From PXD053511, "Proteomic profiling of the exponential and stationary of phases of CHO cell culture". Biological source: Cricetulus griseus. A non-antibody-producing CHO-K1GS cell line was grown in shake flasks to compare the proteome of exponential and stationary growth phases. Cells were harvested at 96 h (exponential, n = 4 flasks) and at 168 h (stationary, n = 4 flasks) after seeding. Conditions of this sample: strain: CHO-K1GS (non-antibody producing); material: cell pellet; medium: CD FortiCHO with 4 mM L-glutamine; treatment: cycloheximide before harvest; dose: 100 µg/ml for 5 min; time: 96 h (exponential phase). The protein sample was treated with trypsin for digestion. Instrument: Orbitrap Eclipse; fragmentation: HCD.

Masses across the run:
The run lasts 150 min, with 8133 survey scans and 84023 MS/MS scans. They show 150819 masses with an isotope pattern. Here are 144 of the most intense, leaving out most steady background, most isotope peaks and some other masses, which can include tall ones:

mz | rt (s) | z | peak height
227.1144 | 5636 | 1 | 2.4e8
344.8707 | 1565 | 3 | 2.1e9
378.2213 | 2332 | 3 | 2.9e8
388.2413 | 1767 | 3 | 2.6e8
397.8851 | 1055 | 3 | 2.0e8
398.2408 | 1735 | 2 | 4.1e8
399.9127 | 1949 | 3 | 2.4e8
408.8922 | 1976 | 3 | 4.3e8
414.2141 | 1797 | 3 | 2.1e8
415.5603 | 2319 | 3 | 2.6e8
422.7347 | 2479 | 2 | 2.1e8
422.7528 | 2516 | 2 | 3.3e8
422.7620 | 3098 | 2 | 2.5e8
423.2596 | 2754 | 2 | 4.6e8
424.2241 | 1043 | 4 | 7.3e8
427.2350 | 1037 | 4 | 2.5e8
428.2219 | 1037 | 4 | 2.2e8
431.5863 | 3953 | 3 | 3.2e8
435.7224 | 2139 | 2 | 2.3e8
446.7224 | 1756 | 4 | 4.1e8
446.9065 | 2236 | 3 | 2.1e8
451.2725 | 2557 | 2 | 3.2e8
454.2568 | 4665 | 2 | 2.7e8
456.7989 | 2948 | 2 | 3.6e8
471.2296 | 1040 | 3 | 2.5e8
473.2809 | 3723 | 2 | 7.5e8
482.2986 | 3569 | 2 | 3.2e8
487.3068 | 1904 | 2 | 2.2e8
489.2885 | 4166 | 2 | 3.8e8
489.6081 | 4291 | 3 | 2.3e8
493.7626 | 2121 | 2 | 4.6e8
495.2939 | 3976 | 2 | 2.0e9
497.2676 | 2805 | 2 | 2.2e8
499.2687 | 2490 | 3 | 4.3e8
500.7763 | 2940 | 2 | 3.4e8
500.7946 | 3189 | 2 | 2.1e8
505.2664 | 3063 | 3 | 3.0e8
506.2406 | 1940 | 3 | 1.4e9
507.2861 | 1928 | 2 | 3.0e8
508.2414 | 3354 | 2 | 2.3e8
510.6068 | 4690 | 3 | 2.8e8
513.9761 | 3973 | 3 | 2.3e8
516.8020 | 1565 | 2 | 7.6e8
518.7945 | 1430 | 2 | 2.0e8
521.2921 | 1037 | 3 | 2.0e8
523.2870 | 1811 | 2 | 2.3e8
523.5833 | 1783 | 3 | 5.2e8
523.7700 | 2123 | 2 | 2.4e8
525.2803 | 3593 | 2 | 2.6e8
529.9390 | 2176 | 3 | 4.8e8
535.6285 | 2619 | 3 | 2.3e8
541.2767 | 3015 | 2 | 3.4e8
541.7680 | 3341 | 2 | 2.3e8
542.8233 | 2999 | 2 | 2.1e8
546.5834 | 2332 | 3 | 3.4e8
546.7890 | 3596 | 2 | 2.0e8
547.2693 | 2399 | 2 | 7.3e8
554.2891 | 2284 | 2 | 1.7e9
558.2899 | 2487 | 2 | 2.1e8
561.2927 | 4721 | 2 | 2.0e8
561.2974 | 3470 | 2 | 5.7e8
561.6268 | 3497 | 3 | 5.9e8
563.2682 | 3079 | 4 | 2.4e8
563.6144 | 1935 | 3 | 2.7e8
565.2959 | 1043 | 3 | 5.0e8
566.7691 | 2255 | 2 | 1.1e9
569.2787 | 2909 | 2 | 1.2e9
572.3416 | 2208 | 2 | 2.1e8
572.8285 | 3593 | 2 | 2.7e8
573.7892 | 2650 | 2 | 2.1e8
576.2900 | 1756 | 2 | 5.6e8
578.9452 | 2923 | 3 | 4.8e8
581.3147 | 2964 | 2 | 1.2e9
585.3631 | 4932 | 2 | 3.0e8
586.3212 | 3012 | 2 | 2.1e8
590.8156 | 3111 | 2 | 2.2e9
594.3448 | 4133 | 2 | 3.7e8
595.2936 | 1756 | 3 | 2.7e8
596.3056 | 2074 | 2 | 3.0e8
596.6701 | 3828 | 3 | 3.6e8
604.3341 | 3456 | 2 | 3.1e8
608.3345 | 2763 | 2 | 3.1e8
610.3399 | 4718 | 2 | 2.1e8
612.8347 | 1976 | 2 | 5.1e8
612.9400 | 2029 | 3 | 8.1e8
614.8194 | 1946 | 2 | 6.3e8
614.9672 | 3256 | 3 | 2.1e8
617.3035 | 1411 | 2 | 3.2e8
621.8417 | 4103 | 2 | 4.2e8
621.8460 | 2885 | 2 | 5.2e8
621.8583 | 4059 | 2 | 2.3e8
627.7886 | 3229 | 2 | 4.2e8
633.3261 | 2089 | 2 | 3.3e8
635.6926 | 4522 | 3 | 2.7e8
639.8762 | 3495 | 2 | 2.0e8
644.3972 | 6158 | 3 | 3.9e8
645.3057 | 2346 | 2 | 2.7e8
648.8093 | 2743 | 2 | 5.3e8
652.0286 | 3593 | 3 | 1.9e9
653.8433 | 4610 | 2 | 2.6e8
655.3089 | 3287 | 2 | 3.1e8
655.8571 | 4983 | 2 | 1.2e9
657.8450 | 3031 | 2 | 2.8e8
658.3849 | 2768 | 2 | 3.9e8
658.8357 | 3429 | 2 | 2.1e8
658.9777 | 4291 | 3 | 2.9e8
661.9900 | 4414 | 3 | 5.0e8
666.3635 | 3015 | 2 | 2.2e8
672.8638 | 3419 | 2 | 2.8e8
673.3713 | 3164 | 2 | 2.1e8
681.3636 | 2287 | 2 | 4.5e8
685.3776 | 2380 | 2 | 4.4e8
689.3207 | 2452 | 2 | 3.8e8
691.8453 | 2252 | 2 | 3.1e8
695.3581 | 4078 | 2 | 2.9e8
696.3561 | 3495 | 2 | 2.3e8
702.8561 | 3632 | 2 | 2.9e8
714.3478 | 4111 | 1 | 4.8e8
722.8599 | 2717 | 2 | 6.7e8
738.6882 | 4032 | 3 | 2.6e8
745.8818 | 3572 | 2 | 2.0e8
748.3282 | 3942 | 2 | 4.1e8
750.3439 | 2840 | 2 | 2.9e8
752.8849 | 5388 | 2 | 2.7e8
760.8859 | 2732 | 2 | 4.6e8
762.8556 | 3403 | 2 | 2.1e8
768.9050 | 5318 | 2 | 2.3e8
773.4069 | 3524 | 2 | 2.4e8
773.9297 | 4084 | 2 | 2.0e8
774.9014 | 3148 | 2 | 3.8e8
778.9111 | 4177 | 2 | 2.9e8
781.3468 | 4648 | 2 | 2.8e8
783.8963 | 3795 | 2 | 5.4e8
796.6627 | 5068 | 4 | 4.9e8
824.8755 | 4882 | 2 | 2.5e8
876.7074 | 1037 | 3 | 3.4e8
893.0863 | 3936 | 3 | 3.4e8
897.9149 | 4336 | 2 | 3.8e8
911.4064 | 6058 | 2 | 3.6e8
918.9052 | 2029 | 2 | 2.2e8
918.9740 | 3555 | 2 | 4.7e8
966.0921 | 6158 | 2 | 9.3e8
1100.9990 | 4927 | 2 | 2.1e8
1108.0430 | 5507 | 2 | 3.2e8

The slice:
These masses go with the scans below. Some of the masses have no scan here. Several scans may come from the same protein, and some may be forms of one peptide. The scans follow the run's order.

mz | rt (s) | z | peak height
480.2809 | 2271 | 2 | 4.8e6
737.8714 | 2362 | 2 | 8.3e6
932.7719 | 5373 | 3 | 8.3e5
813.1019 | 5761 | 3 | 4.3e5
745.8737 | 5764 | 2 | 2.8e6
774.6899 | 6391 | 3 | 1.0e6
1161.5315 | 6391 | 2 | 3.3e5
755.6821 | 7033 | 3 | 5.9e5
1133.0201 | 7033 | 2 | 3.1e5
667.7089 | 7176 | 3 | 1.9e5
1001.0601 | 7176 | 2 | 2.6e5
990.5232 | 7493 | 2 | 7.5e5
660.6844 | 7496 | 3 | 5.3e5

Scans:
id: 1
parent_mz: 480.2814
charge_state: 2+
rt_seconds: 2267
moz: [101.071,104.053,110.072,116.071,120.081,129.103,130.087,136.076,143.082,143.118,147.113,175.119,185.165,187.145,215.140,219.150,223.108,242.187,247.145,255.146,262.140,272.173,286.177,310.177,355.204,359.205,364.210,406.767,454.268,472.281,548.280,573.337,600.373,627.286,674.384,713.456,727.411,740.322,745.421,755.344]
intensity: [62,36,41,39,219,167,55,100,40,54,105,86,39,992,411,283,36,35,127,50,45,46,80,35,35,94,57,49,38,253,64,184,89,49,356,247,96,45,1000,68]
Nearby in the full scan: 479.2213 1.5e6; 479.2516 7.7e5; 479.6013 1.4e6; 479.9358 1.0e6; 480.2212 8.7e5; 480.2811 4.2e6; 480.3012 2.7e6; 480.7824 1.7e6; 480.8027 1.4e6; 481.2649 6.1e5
ID: TLATTLSPR (confident)
Protein: HEAT repeat-containing protein 1 (Heatr1, A0A8C2MP98)
Marked peaks: y1 = 175.119, a2 = 187.145, b2 = 215.140, y2-NH3 = 255.146, y2 = 272.173, b3 = 286.177, y3 = 359.205, y7-H2O++ = 364.210, y5 = 573.337, y6 = 674.384, y7-H2O = 727.411, y7 = 745.421

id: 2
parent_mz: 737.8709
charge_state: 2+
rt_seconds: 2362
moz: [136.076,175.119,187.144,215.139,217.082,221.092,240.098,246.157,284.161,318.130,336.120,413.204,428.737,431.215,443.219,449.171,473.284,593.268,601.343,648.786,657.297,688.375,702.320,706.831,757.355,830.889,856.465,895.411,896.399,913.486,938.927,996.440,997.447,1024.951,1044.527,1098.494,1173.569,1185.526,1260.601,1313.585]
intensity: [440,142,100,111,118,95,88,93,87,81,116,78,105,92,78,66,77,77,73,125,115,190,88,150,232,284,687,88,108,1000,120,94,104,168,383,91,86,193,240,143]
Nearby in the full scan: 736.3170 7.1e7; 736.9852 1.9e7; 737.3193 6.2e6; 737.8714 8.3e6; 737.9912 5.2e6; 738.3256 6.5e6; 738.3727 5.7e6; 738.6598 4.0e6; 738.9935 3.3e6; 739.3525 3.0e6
ID: ITSEMGPASQANIR (confident)
Protein: HEAT repeat-containing protein 1 (Heatr1, A0A8C2MP98)
Marked peaks: y1 = 175.119, a2 = 187.144, b2 = 215.139, int SE = 217.082, b3-H2O = 284.161, int TSE = 318.130, b4-H2O = 413.204, y8++ = 428.737, b4 = 431.215, int TSEM = 449.171, y4 = 473.284, y5 = 601.343, y6 = 688.375, y8 = 856.465, y9 = 913.486, y10 = 1044.527, y11 = 1173.569, y12 = 1260.601
Likely interfering peptide: YGDSEFTVQSTTGHC[Carbamidomethyl]VHMR (3+, m/z 737.99): b2 = 221.092, b3 = 336.120, y3 = 443.219, y5 = 702.320, y7 = 896.399, y8 = 997.447, y9 = 1098.494, y10 = 1185.526, y11 = 1313.585

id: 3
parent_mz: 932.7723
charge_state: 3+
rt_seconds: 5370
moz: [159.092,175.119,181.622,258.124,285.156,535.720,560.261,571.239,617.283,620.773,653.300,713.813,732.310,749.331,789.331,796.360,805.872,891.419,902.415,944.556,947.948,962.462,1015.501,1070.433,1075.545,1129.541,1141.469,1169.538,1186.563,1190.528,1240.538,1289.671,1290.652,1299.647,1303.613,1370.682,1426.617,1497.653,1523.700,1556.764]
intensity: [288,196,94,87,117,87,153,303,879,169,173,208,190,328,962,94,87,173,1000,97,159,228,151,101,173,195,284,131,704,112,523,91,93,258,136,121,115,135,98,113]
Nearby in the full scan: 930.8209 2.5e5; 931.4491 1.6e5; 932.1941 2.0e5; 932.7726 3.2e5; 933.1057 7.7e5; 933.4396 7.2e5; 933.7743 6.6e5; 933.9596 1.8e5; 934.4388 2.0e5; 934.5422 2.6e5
ID: SSHQNVC[Carbamidomethyl]EQAVWALGNIIGDGPQC[Carbamidomethyl]R (confident)
Protein: Karyopherin subunit alpha 4 (Kpna4, A0A8C2MDQ4)
Marked peaks: imm W = 159.092, y1 = 175.119, int WA = 258.124, int LGN = 285.156, b9++ = 535.720, y4 = 560.261, b10++ = 571.239, y5 = 617.283, b11++ = 620.773, b6 = 653.300, b12++ = 713.813, y6 = 732.310, b13++ = 749.331, y7 = 789.331, b14++ = 805.872, y8 = 902.415, b17++ = 947.948, y9 = 1015.501, b9 = 1070.433, y10 = 1129.541, b10 = 1141.469, y11-NH3 = 1169.538, y11 = 1186.563, b11 = 1240.538, y12 = 1299.647, y13 = 1370.682, b12 = 1426.617, b13 = 1497.653, y14 = 1556.764

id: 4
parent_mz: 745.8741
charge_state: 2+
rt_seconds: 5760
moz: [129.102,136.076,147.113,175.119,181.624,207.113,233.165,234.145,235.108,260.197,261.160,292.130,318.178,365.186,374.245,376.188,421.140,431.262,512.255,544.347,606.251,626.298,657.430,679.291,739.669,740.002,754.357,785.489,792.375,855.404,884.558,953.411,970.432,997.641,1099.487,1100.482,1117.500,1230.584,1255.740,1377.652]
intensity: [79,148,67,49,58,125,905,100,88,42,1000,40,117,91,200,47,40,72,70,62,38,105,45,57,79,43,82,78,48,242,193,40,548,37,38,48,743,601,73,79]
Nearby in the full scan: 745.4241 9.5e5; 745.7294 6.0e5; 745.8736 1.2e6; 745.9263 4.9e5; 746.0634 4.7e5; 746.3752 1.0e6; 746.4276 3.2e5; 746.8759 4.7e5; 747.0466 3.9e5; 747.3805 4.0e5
ID: IFLFDTQNFMSK (confident)
Protein: HEAT repeat-containing protein 1 (Heatr1, A0A8C2MP98)
Marked peaks: y1-H2O = 129.102, y1 = 147.113, a2 = 233.165, y2 = 234.145, b2 = 261.160, y3 = 365.186, b3 = 374.245, int LFD = 376.188, y4 = 512.255, y5 = 626.298, y6 = 754.357, y7 = 855.404, y8-NH3 = 953.411, y8 = 970.432, y9-H2O = 1099.487, y9-NH3 = 1100.482, y9 = 1117.500, y10 = 1230.584, y11 = 1377.652
Likely interfering peptide: YAGSNIVQLLIGNK (2+, m/z 745.42): b2 = 235.108, b3 = 292.130, y3 = 318.178, y4 = 431.262, y5 = 544.347, y6 = 657.430, y7 = 785.489, y8 = 884.558, y9 = 997.641, y12 = 1255.740

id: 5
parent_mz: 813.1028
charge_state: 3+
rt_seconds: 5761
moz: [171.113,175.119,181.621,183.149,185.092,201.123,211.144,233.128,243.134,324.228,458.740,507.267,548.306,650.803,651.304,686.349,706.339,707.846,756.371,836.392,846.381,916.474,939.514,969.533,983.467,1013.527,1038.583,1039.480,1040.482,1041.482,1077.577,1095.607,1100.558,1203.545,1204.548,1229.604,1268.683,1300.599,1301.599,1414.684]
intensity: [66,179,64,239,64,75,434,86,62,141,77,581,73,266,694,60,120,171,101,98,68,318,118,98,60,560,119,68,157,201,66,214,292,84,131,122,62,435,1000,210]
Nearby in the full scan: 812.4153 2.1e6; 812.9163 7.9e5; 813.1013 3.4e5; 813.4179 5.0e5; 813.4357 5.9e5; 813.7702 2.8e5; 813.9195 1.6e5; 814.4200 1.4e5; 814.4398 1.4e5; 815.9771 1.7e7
ID: IGPLQSTLEVGLESPPLSVSEER (fairly confident)
Protein: Ubiquitin-protein ligase E3C (Ube3c, A0A8C2LZX2)
Marked peaks: b2 = 171.113, y1 = 175.119, y8++ = 458.740, y9++ = 507.267, y6 = 706.339, y8 = 916.474, b9 = 939.514, y9 = 1013.527, b10 = 1038.583, b11 = 1095.607, y10 = 1100.558, y11 = 1229.604

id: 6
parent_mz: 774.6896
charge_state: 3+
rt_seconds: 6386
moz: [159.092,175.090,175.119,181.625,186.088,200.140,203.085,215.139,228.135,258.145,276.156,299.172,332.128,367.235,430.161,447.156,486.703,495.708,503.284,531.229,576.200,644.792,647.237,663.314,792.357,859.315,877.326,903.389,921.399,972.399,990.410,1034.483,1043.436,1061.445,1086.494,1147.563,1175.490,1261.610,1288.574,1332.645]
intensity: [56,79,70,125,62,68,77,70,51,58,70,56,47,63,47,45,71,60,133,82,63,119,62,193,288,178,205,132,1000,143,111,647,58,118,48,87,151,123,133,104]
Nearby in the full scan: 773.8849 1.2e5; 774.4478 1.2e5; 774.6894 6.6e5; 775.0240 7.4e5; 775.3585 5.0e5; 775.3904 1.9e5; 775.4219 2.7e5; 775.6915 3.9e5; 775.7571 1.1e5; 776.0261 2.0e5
ID: MAEDEAETIANLIEEC[Carbamidomethyl]GGLEK (confident)
Protein: Karyopherin subunit alpha 4 (Kpna4, A0A8C2MDQ4)
Marked peaks: a2 = 175.090, int AN = 186.088, int NL-CO = 200.140, b2 = 203.085, int TI = 215.139, int NL = 228.135, y2-H2O = 258.145, y2 = 276.156, int IAN = 299.172, b3 = 332.128, b4 = 447.156, y5 = 503.284, b5 = 576.200, b6 = 647.237, y6 = 663.314, y7 = 792.357, b8-H2O = 859.315, b8 = 877.326, y8-H2O = 903.389, y8 = 921.399, b9-H2O = 972.399, b9 = 990.410, y9 = 1034.483, b10-H2O = 1043.436, b10 = 1061.445, y10 = 1147.563, b11 = 1175.490, y11 = 1261.610, b12 = 1288.574, y12 = 1332.645

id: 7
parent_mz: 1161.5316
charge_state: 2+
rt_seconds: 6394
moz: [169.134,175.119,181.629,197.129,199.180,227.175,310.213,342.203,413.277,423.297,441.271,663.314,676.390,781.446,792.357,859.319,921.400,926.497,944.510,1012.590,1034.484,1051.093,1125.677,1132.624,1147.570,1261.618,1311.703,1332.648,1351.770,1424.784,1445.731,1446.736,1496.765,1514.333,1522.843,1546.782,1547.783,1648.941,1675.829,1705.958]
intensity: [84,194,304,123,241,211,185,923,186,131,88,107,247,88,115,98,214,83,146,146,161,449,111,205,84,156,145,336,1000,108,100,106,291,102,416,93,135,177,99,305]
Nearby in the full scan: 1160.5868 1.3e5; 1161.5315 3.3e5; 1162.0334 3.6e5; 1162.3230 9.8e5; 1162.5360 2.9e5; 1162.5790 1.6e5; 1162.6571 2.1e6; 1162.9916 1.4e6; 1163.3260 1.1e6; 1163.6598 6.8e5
The same neutral mass as scan 6, at another charge and at about the same time. The peaks in common include that scan's y6, y7, y8, y9, y10, y11 and y12.
ID: MAEDEAETIANLIEEC[Carbamidomethyl]GGLEK (confident)
Protein: Karyopherin subunit alpha 4 (Kpna4, A0A8C2MDQ4)
Marked peaks: y6 = 663.314, y7 = 792.357, b8-H2O = 859.319, y8 = 921.400, y9 = 1034.484, y10 = 1147.570, y11 = 1261.618, y12 = 1332.648, y13 = 1445.731, y13 M+1 = 1446.736, y14 = 1546.782, y14 M+1 = 1547.783, y15 = 1675.829

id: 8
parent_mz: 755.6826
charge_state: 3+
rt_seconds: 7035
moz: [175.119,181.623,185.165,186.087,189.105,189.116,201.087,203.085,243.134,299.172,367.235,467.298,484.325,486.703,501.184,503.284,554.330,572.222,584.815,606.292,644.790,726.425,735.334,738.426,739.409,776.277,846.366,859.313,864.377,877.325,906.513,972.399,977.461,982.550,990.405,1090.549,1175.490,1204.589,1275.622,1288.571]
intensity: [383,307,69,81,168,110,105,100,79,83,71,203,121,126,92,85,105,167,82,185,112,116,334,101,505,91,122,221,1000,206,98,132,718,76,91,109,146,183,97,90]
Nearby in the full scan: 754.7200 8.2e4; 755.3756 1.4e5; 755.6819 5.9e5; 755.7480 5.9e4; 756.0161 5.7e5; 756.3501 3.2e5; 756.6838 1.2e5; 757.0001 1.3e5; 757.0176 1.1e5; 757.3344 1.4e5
Compared with scan 6, the neutral mass is about 57.02 Da lighter. Recurring here: that scan's b2, b8, b9, b11, b12 and y5. Moved by the same mass: scan 6's y6 to 606.292, y7 to 735.334, y8 to 864.377, y9 to 977.461, y10 to 1090.549.
ID: MAEDEAETIANLIEECGGLEK (confident)
Protein: Karyopherin subunit alpha 4 (Kpna4, A0A8C2MDQ4)
Marked peaks: int AN = 186.087, int AE = 201.087, b2 = 203.085, int IE = 243.134, int IAN = 299.172, y5 = 503.284, y6 = 606.292, y7 = 735.334, b7 = 776.277, y8-H2O = 846.366, b8-H2O = 859.313, y8 = 864.377, b8 = 877.325, b9-H2O = 972.399, y9 = 977.461, b9 = 990.405, y10 = 1090.549, b11 = 1175.490, y11 = 1204.589, y12 = 1275.622, b12 = 1288.571

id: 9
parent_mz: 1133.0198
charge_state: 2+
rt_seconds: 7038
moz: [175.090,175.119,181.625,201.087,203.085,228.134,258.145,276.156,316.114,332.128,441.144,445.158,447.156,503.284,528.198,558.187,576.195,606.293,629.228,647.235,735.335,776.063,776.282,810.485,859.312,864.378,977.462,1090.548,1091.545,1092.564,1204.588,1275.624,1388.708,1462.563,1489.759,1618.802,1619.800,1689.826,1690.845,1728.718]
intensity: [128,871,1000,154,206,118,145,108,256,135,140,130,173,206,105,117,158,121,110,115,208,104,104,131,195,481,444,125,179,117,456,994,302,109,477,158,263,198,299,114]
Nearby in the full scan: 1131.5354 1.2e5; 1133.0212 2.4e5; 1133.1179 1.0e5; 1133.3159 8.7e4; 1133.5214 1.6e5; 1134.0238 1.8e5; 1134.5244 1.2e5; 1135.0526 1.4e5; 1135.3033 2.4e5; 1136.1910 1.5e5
The same neutral mass as scan 8, in a different charge state and at about the same time. Recurring here: scan 8's y5, y6, y7, y8, y9, y10, y11 and y12.
ID: MAEDEAETIANLIEECGGLEK (confident)
Protein: Karyopherin subunit alpha 4 (Kpna4, A0A8C2MDQ4)
Marked peaks: a2 = 175.090, int AE = 201.087, b2 = 203.085, int NL = 228.134, y2-H2O = 258.145, y2 = 276.156, int AED = 316.114, b3 = 332.128, int AEDE = 445.158, b4 = 447.156, y5 = 503.284, b5-H2O = 558.187, b5 = 576.195, y6 = 606.293, b6-H2O = 629.228, b6 = 647.235, y7 = 735.335, b7 = 776.282, b8-H2O = 859.312, y8 = 864.378, y9 = 977.462, y10 = 1090.548, y11 = 1204.588, y12 = 1275.624, y13 = 1388.708, y14 = 1489.759, y15 = 1618.802, y15 M+1 = 1619.800, y16 = 1689.826

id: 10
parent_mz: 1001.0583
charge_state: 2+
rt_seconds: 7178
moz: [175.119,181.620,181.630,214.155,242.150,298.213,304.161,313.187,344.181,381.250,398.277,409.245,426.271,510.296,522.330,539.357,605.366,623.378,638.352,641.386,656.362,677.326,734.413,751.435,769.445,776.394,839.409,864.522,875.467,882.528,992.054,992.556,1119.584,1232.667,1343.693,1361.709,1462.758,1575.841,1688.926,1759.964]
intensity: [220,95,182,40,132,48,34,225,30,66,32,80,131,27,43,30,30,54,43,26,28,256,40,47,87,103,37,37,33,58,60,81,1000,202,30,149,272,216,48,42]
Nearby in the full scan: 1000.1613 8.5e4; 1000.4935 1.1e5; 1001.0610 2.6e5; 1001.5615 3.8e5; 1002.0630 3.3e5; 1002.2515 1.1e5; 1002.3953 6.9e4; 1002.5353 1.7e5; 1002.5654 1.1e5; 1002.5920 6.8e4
ID: QLAILTELPFVVPFEER (confident)
Protein: Ubiquitin-protein ligase E3C (Ube3c, A0A8C2LZX2)
Marked peaks: y1 = 175.119, a2 = 214.155, b2 = 242.150, int LAI = 298.213, y2 = 304.161, b3 = 313.187, int LTE = 344.181, a4 = 398.277, b4-NH3 = 409.245, b4 = 426.271, b5-NH3 = 522.330, b5 = 539.357, b6-NH3 = 623.378, y5 = 677.326, b7-H2O = 751.435, b7 = 769.445, y6 = 776.394, b8-H2O = 864.522, y7 = 875.467, b8 = 882.528, precursor-H2O++ = 992.054, precursor-H2O++ M+1 = 992.556, y9 = 1119.584, y10 = 1232.667, y11-H2O = 1343.693, y11 = 1361.709, y12 = 1462.758, y13 = 1575.841, y14 = 1688.926, y15 = 1759.964

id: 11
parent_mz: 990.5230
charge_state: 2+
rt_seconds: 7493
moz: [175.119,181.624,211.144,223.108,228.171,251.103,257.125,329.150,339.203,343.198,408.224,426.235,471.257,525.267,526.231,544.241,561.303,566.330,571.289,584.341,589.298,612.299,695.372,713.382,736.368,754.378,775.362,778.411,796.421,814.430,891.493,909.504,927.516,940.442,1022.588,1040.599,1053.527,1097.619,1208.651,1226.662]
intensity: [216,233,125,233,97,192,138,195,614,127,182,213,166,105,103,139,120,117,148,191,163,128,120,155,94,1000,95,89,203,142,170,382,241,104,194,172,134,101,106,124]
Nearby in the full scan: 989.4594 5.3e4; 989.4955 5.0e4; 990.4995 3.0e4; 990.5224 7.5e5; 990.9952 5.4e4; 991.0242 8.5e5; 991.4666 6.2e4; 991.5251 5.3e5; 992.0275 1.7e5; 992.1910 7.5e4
ID: TIQQLETLLGEPLQSYF (confident)
Protein: HEAT repeat-containing protein 1 (Heatr1, A0A8C2MP98)
Marked peaks: int PL = 211.144, int SY-CO = 223.108, int SY = 251.103, int QQ = 257.125, y2 = 329.150, int PLQ = 339.203, b3 = 343.198, int PLQS = 426.235, b4 = 471.257, y4-H2O = 526.231, y4 = 544.241, b5-H2O = 566.330, b5 = 584.341, int PLQSY = 589.298, b6-H2O = 695.372, b6 = 713.382, y6-H2O = 736.368, y6 = 754.378, b7-H2O = 796.421, b7 = 814.430, b8-H2O = 909.504, b8 = 927.516, y8 = 940.442, b9-H2O = 1022.588, b9 = 1040.599, y9 = 1053.527, b10 = 1097.619, b11-H2O = 1208.651, b11 = 1226.662

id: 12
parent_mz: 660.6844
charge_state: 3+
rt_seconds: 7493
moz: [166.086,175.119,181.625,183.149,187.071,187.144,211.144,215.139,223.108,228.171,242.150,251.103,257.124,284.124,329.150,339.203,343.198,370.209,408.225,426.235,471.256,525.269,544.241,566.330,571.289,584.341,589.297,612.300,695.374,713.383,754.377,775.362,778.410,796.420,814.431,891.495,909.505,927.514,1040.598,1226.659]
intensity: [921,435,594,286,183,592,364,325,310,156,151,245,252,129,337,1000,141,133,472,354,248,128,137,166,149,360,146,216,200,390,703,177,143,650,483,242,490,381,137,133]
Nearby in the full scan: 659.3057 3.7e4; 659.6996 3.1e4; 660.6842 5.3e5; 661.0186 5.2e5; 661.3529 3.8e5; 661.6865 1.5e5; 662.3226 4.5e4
Same neutral mass as scan 11, at another charge and at about the same time. Shared peaks include scan 11's b6, b7, b8, b9, b11, y2, y4 and y6.
ID: TIQQLETLLGEPLQSYF (confident)
Protein: HEAT repeat-containing protein 1 (Heatr1, A0A8C2MP98)
Marked peaks: y1 = 166.086, int PL-CO = 183.149, int GE = 187.071, a2 = 187.144, int PL = 211.144, b2 = 215.139, int SY-CO = 223.108, int IQ = 242.150, int SY = 251.103, int QQ = 257.124, int GEP = 284.124, y2 = 329.150, int PLQ = 339.203, b3 = 343.198, int IQQ = 370.209, int PLQS = 426.235, b4 = 471.256, y4 = 544.241, b5-H2O = 566.330, b5 = 584.341, int PLQSY = 589.297, b6-H2O = 695.374, b6 = 713.383, y6 = 754.377, b7-H2O = 796.420, b7 = 814.431, b8-H2O = 909.505, b8 = 927.514, b9 = 1040.598, b11 = 1226.659

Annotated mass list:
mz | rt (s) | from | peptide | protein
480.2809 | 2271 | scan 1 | TLATTLSPR | Heatr1
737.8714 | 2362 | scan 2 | ITSEMGPASQANIR | Heatr1
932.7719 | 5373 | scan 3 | SSHQNVC[Carbamidomethyl]EQAVWALGNIIGDGPQC[Carbamidomethyl]R | Kpna4
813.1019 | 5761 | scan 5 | IGPLQSTLEVGLESPPLSVSEER | Ube3c
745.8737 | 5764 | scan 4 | IFLFDTQNFMSK | Heatr1
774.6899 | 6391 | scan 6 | MAEDEAETIANLIEEC[Carbamidomethyl]GGLEK | Kpna4
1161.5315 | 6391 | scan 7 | MAEDEAETIANLIEEC[Carbamidomethyl]GGLEK | Kpna4
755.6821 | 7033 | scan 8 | MAEDEAETIANLIEECGGLEK | Kpna4
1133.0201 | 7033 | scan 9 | MAEDEAETIANLIEECGGLEK | Kpna4
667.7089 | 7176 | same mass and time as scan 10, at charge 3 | QLAILTELPFVVPFEER | Ube3c
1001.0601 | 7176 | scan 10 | QLAILTELPFVVPFEER | Ube3c
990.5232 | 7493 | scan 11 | TIQQLETLLGEPLQSYF | Heatr1
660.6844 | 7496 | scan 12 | TIQQLETLLGEPLQSYF | Heatr1

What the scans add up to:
- Scans 1, 2, 4, 11 and 12: 4 peptides of HEAT repeat-containing protein 1 (Heatr1, A0A8C2MP98). These scans cover residues 1791-1804, 1811-1819, 2001-2012 and 2127-2143 of its 2143 residues.
- Scans 3, 6, 7, 8 and 9: 2 peptides of Karyopherin subunit alpha 4 (Kpna4, A0A8C2MDQ4). These scans cover residues 263-287 and 536-556 of its 616 residues.
- Scans 5 and 10: 2 peptides of Ubiquitin-protein ligase E3C (Ube3c, A0A8C2LZX2). These scans cover residues 659-698 of its 1083 residues.